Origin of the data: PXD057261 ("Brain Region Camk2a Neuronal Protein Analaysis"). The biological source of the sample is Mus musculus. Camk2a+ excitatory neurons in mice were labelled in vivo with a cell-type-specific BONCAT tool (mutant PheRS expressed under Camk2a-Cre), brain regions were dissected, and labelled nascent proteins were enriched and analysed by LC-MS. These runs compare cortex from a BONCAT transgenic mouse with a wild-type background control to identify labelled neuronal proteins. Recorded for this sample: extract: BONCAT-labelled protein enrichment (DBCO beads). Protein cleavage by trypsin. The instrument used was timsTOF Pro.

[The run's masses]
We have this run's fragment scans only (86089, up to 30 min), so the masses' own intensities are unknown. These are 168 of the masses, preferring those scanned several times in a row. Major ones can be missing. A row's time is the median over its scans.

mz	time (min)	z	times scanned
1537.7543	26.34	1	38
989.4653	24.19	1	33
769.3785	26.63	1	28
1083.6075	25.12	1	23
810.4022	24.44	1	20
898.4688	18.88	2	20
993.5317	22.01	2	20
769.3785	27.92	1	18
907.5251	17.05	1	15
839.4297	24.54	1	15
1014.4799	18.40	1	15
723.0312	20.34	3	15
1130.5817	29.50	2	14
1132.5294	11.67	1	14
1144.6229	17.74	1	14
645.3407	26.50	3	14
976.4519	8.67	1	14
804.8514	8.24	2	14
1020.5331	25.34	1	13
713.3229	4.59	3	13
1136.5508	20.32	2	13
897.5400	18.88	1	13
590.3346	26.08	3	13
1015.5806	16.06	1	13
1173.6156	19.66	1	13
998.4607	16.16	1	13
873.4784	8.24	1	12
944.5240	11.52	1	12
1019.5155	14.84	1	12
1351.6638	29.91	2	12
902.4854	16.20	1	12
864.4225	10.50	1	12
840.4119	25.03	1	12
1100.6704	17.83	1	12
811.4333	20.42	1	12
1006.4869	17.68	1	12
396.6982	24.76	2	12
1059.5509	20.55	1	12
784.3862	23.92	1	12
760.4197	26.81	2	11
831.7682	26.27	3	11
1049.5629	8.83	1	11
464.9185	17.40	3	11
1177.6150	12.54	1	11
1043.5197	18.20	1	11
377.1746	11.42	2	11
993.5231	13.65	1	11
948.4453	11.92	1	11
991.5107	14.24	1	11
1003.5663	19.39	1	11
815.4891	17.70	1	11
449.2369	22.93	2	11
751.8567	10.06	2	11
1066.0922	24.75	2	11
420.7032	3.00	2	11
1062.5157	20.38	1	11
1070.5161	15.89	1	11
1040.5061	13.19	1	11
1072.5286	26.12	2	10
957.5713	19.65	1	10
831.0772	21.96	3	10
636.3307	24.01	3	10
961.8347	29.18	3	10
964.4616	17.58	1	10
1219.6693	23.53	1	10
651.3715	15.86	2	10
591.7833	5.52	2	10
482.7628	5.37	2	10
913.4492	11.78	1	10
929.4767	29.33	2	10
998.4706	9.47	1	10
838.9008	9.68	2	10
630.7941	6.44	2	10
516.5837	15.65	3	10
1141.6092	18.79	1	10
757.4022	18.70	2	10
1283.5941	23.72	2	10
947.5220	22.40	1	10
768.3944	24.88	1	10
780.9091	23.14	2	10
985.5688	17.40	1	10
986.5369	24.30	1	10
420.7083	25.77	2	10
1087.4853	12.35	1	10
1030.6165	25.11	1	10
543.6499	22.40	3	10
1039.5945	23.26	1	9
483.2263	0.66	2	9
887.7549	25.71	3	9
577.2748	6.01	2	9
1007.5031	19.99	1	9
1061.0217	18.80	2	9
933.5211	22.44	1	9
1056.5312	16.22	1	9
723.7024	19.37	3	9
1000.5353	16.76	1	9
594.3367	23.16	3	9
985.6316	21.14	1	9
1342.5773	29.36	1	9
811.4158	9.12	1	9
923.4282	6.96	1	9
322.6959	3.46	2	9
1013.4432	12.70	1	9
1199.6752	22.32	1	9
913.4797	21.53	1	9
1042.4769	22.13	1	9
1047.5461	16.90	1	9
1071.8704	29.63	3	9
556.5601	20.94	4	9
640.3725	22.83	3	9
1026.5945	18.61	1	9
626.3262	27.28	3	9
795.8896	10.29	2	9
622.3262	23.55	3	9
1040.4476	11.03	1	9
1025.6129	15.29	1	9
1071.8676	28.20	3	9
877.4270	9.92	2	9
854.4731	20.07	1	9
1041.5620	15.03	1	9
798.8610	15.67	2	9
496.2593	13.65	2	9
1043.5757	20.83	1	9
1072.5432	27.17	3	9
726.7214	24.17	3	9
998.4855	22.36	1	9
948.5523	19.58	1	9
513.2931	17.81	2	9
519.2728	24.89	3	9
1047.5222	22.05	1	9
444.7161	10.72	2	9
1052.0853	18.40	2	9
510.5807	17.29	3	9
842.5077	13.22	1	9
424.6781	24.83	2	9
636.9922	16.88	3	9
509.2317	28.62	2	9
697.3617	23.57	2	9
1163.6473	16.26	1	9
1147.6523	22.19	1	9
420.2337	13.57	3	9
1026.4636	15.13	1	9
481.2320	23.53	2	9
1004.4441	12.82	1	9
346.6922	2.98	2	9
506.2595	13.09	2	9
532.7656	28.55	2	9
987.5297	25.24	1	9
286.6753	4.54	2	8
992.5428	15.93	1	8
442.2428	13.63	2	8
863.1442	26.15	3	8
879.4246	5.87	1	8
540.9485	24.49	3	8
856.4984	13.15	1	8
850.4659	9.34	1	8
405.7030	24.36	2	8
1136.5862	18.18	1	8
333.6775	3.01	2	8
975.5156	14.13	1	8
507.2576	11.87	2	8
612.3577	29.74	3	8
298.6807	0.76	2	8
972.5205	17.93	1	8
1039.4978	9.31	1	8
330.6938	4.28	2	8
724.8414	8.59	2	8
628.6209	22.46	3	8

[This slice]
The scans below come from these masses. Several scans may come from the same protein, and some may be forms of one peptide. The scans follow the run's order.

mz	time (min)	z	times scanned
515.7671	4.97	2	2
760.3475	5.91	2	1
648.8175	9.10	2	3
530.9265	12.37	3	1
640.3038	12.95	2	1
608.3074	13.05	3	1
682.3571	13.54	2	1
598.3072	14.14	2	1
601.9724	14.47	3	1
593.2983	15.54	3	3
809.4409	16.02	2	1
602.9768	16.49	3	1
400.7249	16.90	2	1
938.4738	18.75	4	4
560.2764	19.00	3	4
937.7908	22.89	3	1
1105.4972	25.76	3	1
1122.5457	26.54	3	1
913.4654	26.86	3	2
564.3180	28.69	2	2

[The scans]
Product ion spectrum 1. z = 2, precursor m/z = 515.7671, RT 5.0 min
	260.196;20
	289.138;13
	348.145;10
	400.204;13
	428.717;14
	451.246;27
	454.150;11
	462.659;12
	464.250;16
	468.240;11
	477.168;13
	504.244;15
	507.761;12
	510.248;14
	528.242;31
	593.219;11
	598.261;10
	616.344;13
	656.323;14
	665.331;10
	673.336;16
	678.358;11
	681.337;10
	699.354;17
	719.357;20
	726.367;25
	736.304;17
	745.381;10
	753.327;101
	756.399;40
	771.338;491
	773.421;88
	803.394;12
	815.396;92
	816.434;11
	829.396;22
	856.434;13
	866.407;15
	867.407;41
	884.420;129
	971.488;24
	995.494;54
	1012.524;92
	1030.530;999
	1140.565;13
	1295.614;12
Interpretation: EQNRQDIK
Confidence in the match: very strong
Close rivals: none in contention
Source protein: Beta-adducin (Add2, Q9QYB8)
Annotation: 1030.53 precursor, 771.34 b6, 884.42 b7, 753.33 b6-18, 773.42 y6, 867.41 b7-17, 756.40 y6-17, 451.25 y7^2+, 260.20 y2, 866.41 b7-18, 510.25 b4-18

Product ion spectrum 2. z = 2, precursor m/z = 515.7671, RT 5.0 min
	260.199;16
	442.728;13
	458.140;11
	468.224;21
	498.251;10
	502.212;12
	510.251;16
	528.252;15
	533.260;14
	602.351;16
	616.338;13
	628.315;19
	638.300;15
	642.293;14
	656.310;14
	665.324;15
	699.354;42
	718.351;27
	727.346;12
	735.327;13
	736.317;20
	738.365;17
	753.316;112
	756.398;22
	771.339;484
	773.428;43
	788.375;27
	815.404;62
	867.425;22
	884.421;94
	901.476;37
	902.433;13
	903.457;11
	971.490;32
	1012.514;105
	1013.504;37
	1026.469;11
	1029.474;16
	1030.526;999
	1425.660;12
Same precursor as scan 1 and at about the same time. The peaks in common include that scan's b6, b7, y2 and y6.
Interpretation: EQNRQDIK
Confidence in the match: very strong
Close rivals: none in contention
Source protein: Beta-adducin (Add2, Q9QYB8)
Annotation: 1030.53 precursor, 771.34 b6, 753.32 b6-18, 884.42 b7, 773.43 y6, 901.48 y7, 756.40 y6-17, 628.32 a5, 260.20 y2, 638.30 b5-18, 528.25 b4, 656.31 b5, 442.73 y7-17^2+

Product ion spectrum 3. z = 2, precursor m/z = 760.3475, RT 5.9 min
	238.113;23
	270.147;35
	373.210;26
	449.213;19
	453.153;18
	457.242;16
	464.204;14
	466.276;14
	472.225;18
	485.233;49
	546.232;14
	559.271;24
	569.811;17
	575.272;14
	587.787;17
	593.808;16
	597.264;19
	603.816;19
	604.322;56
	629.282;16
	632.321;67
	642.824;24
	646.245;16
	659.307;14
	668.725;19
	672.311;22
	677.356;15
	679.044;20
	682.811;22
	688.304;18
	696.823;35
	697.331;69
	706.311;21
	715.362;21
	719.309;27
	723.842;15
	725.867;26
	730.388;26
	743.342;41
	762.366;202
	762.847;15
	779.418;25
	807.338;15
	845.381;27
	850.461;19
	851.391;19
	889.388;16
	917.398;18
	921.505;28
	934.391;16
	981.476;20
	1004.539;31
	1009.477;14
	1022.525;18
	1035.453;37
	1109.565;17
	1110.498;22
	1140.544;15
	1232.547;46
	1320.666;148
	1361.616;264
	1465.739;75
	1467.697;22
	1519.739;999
Interpretation: GTPASATGASTSSHC(cam)K
Confidence in the match: strong
Close rivals: none in contention
Source protein: Treacle protein (Tcof1, O08784)
Annotation: 1361.62 y14, 485.23 b6, 1035.45 y10, 719.31 y6, 672.31 y14-18^2+, 597.26 y12^2+, 934.39 y9, 457.24 a6

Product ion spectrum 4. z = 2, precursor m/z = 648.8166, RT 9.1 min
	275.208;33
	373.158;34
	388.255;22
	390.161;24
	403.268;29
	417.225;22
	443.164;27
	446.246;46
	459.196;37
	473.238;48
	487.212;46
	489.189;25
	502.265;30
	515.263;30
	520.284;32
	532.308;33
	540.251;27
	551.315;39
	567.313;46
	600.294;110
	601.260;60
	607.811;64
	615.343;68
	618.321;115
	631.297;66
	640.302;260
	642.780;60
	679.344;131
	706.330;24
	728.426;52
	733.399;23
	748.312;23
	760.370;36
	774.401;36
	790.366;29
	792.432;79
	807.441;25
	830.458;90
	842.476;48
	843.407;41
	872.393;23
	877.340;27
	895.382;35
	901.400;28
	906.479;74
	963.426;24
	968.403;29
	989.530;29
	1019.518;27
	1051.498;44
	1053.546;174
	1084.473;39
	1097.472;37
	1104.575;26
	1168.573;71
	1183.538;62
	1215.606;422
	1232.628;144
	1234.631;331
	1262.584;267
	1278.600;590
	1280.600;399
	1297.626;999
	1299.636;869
Interpretation: QDFNLM(ox)EQKK
Confidence in the match: very strong
Close rivals: none in contention
Source protein: Beta-adducin (Add2, Q9QYB8)
Annotation: 640.30 precursor-17^2+, 1053.55 y8, 679.34 y5, 792.43 y6, 906.48 y7, 1168.57 y9, 601.26 b5-17, 842.48 y7-64, 373.16 b3-18, 275.21 y2, 532.31 y4, 403.27 y3, 877.34 b7-17, 1104.58 y9-64, 748.31 b6-17

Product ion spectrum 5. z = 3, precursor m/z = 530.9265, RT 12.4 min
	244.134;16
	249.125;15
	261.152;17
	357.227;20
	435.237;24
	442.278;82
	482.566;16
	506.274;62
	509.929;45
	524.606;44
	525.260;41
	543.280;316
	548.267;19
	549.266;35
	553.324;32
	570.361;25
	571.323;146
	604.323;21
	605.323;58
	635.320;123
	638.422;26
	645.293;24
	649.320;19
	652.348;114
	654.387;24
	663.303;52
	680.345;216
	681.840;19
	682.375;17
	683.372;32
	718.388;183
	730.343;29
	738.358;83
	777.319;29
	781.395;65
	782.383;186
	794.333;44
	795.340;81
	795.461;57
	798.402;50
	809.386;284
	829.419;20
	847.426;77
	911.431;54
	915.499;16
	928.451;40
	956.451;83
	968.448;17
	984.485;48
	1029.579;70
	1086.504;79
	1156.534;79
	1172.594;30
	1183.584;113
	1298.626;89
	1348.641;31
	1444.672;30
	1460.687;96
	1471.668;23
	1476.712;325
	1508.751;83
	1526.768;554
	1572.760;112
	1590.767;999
Interpretation: SRLGEHEFEALM(ox)R
Confidence in the match: very strong
Close rivals: none in contention
Source protein: Beta-adducin (Add2, Q9QYB8)
Annotation: 1590.77 precursor, 809.39 b7, 680.35 b6, 782.38 y6, 718.39 y6-64, 635.32 y5, 652.35 a6, 956.45 b8, 442.28 y4-64, 1156.53 b10, 847.43 y7-64, 781.40 a7, 506.27 y4, 911.43 y7, 984.49 y8-64, 435.24 y3, 357.23 b3

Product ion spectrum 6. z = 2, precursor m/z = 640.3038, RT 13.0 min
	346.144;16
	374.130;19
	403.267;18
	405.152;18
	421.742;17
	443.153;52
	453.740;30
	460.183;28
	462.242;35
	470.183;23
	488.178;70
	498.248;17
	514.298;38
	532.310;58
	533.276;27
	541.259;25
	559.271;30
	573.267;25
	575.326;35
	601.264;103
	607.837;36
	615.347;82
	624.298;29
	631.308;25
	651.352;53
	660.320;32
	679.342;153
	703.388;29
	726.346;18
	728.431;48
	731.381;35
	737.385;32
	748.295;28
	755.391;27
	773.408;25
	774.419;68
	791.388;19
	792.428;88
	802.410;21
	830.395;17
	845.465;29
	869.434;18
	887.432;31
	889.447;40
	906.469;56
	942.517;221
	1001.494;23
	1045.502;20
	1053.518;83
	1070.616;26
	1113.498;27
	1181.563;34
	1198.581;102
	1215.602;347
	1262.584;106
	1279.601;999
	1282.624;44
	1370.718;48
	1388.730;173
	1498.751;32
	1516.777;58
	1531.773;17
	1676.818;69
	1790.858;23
Relative to scan 4, the neutral mass is about 17.03 Da lighter. Recurring here: that scan's y3, y4, y5, y6 and y7.
Interpretation: (pyro)-QDFNLM(ox)EQKK
Confidence in the match: very strong
Close rivals: none in contention
Source protein: Beta-adducin (Add2, Q9QYB8)
Annotation: 1279.60 precursor, 679.34 y5, 601.26 b5, 792.43 y6, 615.35 y5-64, 488.18 b4, 774.42 y6-18, 532.31 y4, 906.47 y7, 728.43 y6-64, 889.45 y7-17, 514.30 y4-18, 453.74 y7^2+, 460.18 a4, 748.30 b6, 573.27 a5, 374.13 b3, 403.27 y3, 421.74 y7-64^2+, 346.14 a3

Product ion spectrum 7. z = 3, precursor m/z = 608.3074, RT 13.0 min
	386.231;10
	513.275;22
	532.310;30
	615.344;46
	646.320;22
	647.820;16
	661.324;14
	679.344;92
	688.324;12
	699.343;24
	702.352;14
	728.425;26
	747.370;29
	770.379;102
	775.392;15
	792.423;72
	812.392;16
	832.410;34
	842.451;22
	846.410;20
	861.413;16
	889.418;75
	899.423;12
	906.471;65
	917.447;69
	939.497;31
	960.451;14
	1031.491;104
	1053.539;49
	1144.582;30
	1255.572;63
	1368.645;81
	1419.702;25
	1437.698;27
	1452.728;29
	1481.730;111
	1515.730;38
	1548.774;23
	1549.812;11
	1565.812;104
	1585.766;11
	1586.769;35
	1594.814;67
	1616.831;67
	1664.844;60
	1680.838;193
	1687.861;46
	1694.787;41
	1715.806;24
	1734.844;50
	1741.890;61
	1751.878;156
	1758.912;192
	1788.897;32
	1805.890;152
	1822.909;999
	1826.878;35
Compared with scan 4, the neutral mass is about 526.28 Da heavier. Recurring here: scan 4's y4, y5, y6, y7 and y8.
Interpretation: AADLRQDFNLM(ox)EQKK
Confidence in the match: very strong
Close rivals: none in contention
Source protein: Beta-adducin (Add2, Q9QYB8)
Annotation: 1822.91 precursor, 1680.84 y13, 1751.88 y14, 1031.49 b9, 1565.81 y12, 770.38 b7, 679.34 y5, 792.42 y6, 917.45 b8, 1616.83 y13-64, 906.47 y7, 1734.84 y14-17, 1053.54 y8, 615.34 y5-64, 832.41 y13-17^2+, 1144.58 b10, 532.31 y4, 1452.73 y11, 1548.77 y12-17, 513.28 internal DLRQ

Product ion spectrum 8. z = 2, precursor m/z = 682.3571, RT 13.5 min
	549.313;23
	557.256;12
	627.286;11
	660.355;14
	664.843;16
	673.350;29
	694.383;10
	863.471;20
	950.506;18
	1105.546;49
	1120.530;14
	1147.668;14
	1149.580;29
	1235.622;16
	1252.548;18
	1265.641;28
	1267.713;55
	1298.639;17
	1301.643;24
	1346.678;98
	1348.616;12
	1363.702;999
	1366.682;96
Interpretation: KGNNSSNIW(kyn)ALR
Confidence in the match: very weak
Close rivals: none in contention
Source protein: Beta-adducin (Add2, Q9QYB8), if the peptide is right
Annotation: 1363.70 precursor, 673.35 precursor-18^2+, 549.31 y4, 863.47 y7, 950.51 y8, 1235.62 y11

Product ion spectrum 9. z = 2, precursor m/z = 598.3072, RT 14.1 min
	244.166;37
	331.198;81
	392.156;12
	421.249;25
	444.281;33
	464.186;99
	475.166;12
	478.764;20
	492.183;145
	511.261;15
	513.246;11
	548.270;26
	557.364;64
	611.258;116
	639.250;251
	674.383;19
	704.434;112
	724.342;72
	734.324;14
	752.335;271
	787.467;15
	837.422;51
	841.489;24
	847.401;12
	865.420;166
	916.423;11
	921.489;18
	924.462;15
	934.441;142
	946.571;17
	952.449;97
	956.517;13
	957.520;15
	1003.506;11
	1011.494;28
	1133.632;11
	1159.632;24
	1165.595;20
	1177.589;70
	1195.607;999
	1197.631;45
Interpretation: (pyro)-EQDHFLISPK
Confidence in the match: moderate
Close rivals: none in contention
Source protein: Beta-adducin (Add2, Q9QYB8), if the peptide is right
Annotation: 1195.61 precursor, 752.34 b6, 639.25 b5, 865.42 b7, 492.18 b4, 934.44 b8-18, 611.26 a5, 704.43 y6, 464.19 a4, 952.45 b8, 331.20 y3, 724.34 a6, 557.36 y5, 837.42 a7, 244.17 y2, 444.28 y4, 421.25 y7^2+, 841.49 y7, 478.76 y8^2+, 957.52 y8 isotope, 924.46 a8, 734.32 b6-18, 956.52 y8, 847.40 b7-18, 513.25 internal DHFL

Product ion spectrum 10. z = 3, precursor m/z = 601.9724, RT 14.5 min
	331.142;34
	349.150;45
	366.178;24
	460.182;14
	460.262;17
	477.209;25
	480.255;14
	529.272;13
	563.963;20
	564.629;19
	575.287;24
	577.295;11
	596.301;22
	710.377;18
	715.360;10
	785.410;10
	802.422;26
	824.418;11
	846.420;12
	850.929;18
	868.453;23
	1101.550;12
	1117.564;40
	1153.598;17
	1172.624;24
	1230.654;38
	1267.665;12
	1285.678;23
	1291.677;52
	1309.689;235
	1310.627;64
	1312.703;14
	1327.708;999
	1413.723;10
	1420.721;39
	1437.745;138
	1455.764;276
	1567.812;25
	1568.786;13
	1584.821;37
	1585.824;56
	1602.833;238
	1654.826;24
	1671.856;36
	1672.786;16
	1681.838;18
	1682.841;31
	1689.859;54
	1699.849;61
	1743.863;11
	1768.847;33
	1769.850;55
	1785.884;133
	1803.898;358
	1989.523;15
Interpretation: NSFQPISALRDDERR
Confidence in the match: very strong
Close rivals: none in contention
Source protein: RNA-binding protein 10 (Rbm10, Q99KG3)
Annotation: 1327.71 y11, 1803.90 precursor, 1455.76 y12, 1602.83 y13, 1309.69 y11-18, 1437.75 y12-18, 1585.82 y13-18 isotope, 1689.86 y14, 349.15 b3, 1117.56 y9, 1230.65 y10, 1584.82 y13-18, 1671.86 y14-18, 331.14 b3-18, 477.21 b4, 575.29 y4, 596.30 precursor-17^3+, 563.96 y14^3+, 460.26 y3, 460.18 b4-17, 480.26 y7^2+, 846.42 y6

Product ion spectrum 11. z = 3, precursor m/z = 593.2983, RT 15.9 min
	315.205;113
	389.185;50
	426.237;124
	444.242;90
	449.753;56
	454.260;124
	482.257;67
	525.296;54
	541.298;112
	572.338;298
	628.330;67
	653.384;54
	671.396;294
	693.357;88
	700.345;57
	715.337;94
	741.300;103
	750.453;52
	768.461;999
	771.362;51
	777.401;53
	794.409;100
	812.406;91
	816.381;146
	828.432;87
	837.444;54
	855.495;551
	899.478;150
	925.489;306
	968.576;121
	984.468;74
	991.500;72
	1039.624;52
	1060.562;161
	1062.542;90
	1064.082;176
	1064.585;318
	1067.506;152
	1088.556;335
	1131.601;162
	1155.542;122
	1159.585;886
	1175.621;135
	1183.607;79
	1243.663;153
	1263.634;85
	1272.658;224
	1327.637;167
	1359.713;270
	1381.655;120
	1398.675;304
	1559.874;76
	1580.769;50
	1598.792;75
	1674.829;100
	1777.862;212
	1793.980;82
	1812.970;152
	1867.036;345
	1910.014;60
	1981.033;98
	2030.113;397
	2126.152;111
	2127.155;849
Interpretation: C(pyrocam)AIHLHTPATAAVSAM(ox)K
Confidence in the match: very weak
Close rivals: none in contention
Source protein: Beta-adducin (Add2, Q9QYB8), if the peptide is right
Annotation: 1777.86 precursor, 1067.51 b10-18, 816.38 b7, 794.41 y8, 715.34 b6, 693.36 y7, 984.47 b9

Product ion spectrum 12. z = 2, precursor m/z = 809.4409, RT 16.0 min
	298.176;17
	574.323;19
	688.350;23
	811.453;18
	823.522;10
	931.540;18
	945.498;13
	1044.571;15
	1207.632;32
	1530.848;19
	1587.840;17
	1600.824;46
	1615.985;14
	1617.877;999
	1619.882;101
Interpretation: SPLLYVTRPSEVEK
Confidence in the match: strong
Close rivals: none in contention
Source protein: Bifunctional heparan sulfate N-deacetylase/N-sulfotransferase 1 (Ndst1, Q3UHN9)
Annotation: 1617.88 precursor, 1207.63 y10, 688.35 y6, 1530.85 y13, 574.32 b5, 298.18 b3, 1044.57 y9, 945.50 y8

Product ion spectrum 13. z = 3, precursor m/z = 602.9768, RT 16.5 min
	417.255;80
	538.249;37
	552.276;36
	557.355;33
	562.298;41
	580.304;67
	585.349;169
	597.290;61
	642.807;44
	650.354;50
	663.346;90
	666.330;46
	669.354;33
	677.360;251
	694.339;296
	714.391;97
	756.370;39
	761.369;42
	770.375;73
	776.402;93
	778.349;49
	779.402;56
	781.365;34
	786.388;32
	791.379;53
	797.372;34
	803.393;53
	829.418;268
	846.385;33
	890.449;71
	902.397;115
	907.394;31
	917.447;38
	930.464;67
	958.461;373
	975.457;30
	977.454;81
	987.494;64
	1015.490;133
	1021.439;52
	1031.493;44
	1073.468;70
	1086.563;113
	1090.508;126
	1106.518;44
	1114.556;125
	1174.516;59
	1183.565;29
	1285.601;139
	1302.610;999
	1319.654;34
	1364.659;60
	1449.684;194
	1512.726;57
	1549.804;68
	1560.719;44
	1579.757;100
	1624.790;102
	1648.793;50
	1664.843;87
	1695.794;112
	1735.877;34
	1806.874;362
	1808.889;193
Compared with scan 7, this peptide measures about 15.99 Da lighter. The peaks in common include that scan's b7, b8 and b9. Shifted by that mass: scan 7's y5 to 663.35, y12 to 1549.80, y13 to 1664.84, y14 to 1735.88.
Interpretation: AADLRQDFNLMEQKK
Confidence in the match: strong
Close rivals: none in contention
Source protein: Beta-adducin (Add2, Q9QYB8)
Annotation: 663.35 y5, 1664.84 y13, 770.38 b7, 1549.80 y12, 597.29 precursor-17^3+, 1031.49 b9, 917.45 b8, 1735.88 y14

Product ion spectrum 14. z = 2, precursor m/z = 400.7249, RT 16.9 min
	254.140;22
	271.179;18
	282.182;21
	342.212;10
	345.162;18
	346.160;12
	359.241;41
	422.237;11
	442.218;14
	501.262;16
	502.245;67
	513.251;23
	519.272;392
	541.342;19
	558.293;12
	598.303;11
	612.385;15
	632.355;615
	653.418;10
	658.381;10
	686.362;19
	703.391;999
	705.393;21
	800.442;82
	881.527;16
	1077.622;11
Interpretation: PALC(cam)ALR
Confidence in the match: weak
Close rivals: PALAC(cam)LR - very weak
Annotation for the leading candidate: 703.39 y6, 632.36 y5, 519.27 y4, 800.44 precursor, 502.25 y4-17, 359.24 y3, 513.25 b5, 282.18 b3, 686.36 y6-17, 345.16 internal ALC(cam), 271.18 y2-17, 501.26 y4-18, 442.22 b4, 342.21 y3-17

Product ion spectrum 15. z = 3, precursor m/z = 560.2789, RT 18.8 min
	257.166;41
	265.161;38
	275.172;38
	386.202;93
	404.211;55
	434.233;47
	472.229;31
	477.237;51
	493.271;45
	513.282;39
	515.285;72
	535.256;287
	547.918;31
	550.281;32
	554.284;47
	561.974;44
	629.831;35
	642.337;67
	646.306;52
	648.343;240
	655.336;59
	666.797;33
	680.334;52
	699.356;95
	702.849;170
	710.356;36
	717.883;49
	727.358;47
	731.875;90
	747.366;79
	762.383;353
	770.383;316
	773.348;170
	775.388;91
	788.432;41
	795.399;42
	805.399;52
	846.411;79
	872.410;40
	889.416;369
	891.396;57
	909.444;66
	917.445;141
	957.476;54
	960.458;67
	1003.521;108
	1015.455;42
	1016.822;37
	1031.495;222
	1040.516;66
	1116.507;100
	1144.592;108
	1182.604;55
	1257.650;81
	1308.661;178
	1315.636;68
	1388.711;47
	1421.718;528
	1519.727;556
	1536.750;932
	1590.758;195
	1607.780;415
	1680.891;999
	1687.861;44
Against scan 13, this peptide measures about 128.09 Da lighter. Shared peaks include that scan's b7, b8 and b9. Shifted by that mass: that scan's y5 to 535.26 (y4 here), y12 to 1421.72 (y11 here), y13 to 1536.75 (y12 here), y14 to 1607.78 (y13 here).
Interpretation: AADLRQDFNLMEQK
Confidence in the match: very strong
Close rivals: none in contention
Source protein: Beta-adducin (Add2, Q9QYB8)
Annotation: 1536.75 y12, 1519.73 y12-17, 1421.72 y11, 1607.78 y13, 762.38 y6, 770.38 b7, 535.26 y4, 648.34 y5, 1031.50 b9, 1590.76 y13-17, 1308.66 y10, 702.85 y11-17^2+, 917.45 b8, 1144.59 b10, 386.20 y3-18, 909.44 y7, 404.21 y3, 646.31 y10-17^2+, 554.28 precursor-18^3+, 795.40 y13-18^2+, 513.28 internal DLRQ, 275.17 y2

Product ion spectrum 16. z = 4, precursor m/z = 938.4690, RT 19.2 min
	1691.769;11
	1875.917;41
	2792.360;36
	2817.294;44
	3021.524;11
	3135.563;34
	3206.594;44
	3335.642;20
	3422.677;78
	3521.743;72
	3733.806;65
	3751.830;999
Interpretation: TEVSEANTEPEPVKPEGLVVNGKEEEPSVEEALSK
Confidence in the match: weak
Close rivals: none in contention
Source protein: Beta-adducin (Add2, Q9QYB8), if the peptide is right
Annotation: 1875.92 precursor^2+, 2792.36 b26

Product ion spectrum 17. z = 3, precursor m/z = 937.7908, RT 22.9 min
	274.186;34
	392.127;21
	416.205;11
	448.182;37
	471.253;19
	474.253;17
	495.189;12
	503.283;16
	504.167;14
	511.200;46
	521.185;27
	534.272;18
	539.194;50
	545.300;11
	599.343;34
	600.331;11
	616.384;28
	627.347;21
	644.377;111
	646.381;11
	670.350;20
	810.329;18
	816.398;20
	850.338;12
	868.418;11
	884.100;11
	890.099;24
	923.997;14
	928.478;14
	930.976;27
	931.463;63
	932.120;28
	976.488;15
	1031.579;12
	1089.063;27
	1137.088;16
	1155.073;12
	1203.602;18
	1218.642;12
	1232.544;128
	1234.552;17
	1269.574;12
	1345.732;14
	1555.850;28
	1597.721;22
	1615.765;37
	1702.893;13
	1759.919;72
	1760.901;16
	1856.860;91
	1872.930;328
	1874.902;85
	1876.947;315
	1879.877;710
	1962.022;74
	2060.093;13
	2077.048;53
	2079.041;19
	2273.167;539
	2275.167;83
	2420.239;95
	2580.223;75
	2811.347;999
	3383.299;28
Interpretation: GSSC(cam)FPVDTTGFSLHSAIYAARPDVR
Confidence in the match: strong
Close rivals: none in contention
Source protein: Beta-adducin (Add2, Q9QYB8)
Annotation: 2811.35 precursor, 2273.17 y21, 2420.24 y22, 2580.22 y23, 1962.02 y18, 1759.92 y16, 2077.05 y19, 539.19 b5, 274.19 y2, 932.12 precursor-17^3+, 1555.85 y14, 930.98 y17^2+, 521.19 b5-18, 392.13 b4, 474.25 y8^2+, 1137.09 y21^2+, 1702.89 y15, 1269.57 b24^2+, 1218.64 y11, 850.34 b8
Likely interfering peptide: LQQTQAQVDEVVDIMR/2 at m/z 936.98, with 471.25 b4, 534.27 y4, 670.35 b6, 1203.60 y10

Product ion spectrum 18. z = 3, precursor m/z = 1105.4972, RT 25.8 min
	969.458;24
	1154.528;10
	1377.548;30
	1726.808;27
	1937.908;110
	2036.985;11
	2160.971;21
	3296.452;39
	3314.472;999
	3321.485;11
Interpretation: GDADTKDESEETVPNPFSQLTDQELEEYK
Confidence in the match: weak
Close rivals: none in contention
Source protein: Beta-adducin (Add2, Q9QYB8), if the peptide is right
Annotation: 3314.47 precursor, 1937.91 y16, 1377.55 b13, 1726.81 y14, 969.46 y16^2+, 2160.97 b20, 2036.99 y17, 1154.53 y9

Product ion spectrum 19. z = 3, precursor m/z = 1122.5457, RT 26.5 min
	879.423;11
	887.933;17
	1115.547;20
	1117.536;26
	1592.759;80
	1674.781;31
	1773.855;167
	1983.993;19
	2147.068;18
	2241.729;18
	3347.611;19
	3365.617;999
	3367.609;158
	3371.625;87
Interpretation: SSSGM(ox)PIRIENPNQFVPLYTDPQEVLDM(ox)R
Confidence in the match: weak
Close rivals: none in contention
Source protein: Beta-adducin (Add2, Q9QYB8), if the peptide is right
Annotation: 3365.62 precursor, 1773.86 b16, 1592.76 y13, 1674.78 b15, 1115.55 b20-18^2+, 1983.99 b18, 2147.07 b19

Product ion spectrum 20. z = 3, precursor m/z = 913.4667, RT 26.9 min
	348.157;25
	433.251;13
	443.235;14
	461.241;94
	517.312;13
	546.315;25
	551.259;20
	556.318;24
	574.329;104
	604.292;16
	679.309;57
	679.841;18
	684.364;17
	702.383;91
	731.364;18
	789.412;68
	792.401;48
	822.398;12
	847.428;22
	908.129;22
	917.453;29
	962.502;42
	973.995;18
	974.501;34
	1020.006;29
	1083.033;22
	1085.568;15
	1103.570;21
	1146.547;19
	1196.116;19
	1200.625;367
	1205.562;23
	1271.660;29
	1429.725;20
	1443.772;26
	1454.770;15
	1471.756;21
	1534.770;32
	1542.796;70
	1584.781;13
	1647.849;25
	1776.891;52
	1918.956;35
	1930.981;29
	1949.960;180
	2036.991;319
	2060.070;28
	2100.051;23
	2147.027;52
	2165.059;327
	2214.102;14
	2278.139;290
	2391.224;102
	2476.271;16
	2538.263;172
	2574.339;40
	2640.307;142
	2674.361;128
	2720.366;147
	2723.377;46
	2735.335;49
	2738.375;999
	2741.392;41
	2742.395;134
Interpretation: VTM(ox)ILQSPSFREELEGLIQEQM(ox)K
Confidence in the match: very strong
Close rivals: none in contention
Source protein: Beta-adducin (Add2, Q9QYB8)
Annotation: 2738.38 precursor, 2165.06 y18, 2036.99 y17, 2278.14 y19, 1949.96 y16, 2538.26 y21, 574.33 b5, 2391.22 y20, 461.24 b4, 702.38 b6, 789.41 b7, 679.31 y5, 1776.89 b15, 2147.03 y18-18, 792.40 y6, 962.50 y8, 974.50 b17^2+ isotope, 1534.77 b13, 917.45 b16^2+, 2060.07 b18, 1647.85 b14, 348.16 b3, 556.32 b5-18, 1083.03 y18^2+, 551.26 y4, 1196.12 y20^2+, 974.00 b17^2+, 684.36 b6-18, 1085.57 b19-18^2+, 443.24 b4-18, 433.25 a4

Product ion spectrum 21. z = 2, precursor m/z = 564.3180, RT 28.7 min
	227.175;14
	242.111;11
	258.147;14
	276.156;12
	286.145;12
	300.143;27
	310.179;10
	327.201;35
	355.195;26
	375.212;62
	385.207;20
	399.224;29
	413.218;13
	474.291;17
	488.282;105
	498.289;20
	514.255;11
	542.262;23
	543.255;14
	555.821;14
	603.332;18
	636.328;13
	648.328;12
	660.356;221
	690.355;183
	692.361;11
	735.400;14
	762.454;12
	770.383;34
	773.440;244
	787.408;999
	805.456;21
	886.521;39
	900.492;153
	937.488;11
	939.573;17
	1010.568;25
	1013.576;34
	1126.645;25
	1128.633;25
Interpretation: (fo)-VNILGEVVEK
Confidence in the match: strong
Close rivals: none in contention
Source protein: Beta-adducin (Add2, Q9QYB8)
Annotation: 773.44 y7, 660.36 y6, 886.52 y8, 327.20 a3, 399.22 internal LGEV, 355.20 b3, 385.21 internal GEVV, 603.33 y5, 474.29 y4, 258.15 y2-18, 735.40 b7-18, 636.33 b6-18, 276.16 y2, 242.11 b2

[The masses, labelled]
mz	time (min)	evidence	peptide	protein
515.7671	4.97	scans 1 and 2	EQNRQDIK	Add2
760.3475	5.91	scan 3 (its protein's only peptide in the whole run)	GTPASATGASTSSHC(cam)K	Tcof1 (rests on one peptide)
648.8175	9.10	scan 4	QDFNLM(ox)EQKK	Add2
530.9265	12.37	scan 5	SRLGEHEFEALM(ox)R	Add2
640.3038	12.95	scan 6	(pyro)-QDFNLM(ox)EQKK	Add2
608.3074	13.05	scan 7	AADLRQDFNLM(ox)EQKK	Add2
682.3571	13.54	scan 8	KGNNSSNIW(kyn)ALR (only a guess)	Add2, if the peptide is right
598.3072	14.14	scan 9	(pyro)-EQDHFLISPK (uncertain)	Add2, if the peptide is right
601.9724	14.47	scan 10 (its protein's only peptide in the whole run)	NSFQPISALRDDERR	Rbm10 (rests on one peptide)
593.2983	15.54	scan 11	C(pyrocam)AIHLHTPATAAVSAM(ox)K (only a guess)	Add2, if the peptide is right
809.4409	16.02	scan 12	SPLLYVTRPSEVEK	Ndst1
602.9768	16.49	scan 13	AADLRQDFNLMEQKK	Add2
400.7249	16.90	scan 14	PALC(cam)ALR (only a guess)	-
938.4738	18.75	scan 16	TEVSEANTEPEPVKPEGLVVNGKEEEPSVEEALSK (uncertain)	Add2, if the peptide is right
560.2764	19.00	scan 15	AADLRQDFNLMEQK	Add2
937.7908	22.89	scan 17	GSSC(cam)FPVDTTGFSLHSAIYAARPDVR	Add2
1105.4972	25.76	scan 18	GDADTKDESEETVPNPFSQLTDQELEEYK (uncertain)	Add2, if the peptide is right
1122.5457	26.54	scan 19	SSSGM(ox)PIRIENPNQFVPLYTDPQEVLDM(ox)R (uncertain)	Add2, if the peptide is right
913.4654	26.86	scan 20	VTM(ox)ILQSPSFREELEGLIQEQM(ox)K	Add2
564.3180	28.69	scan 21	(fo)-VNILGEVVEK	Add2

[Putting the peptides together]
- Scans 1, 2, 4, 5, 6, 7, 13, 15, 17, 20 and 21: 8 peptides of Beta-adducin (Add2, Q9QYB8). These scans cover residues 38-52, 54-76, 188-223, 358-370 and 504-511 of its 725 residues. Scans 8, 9, 11, 16, 18 and 19 may belong here too.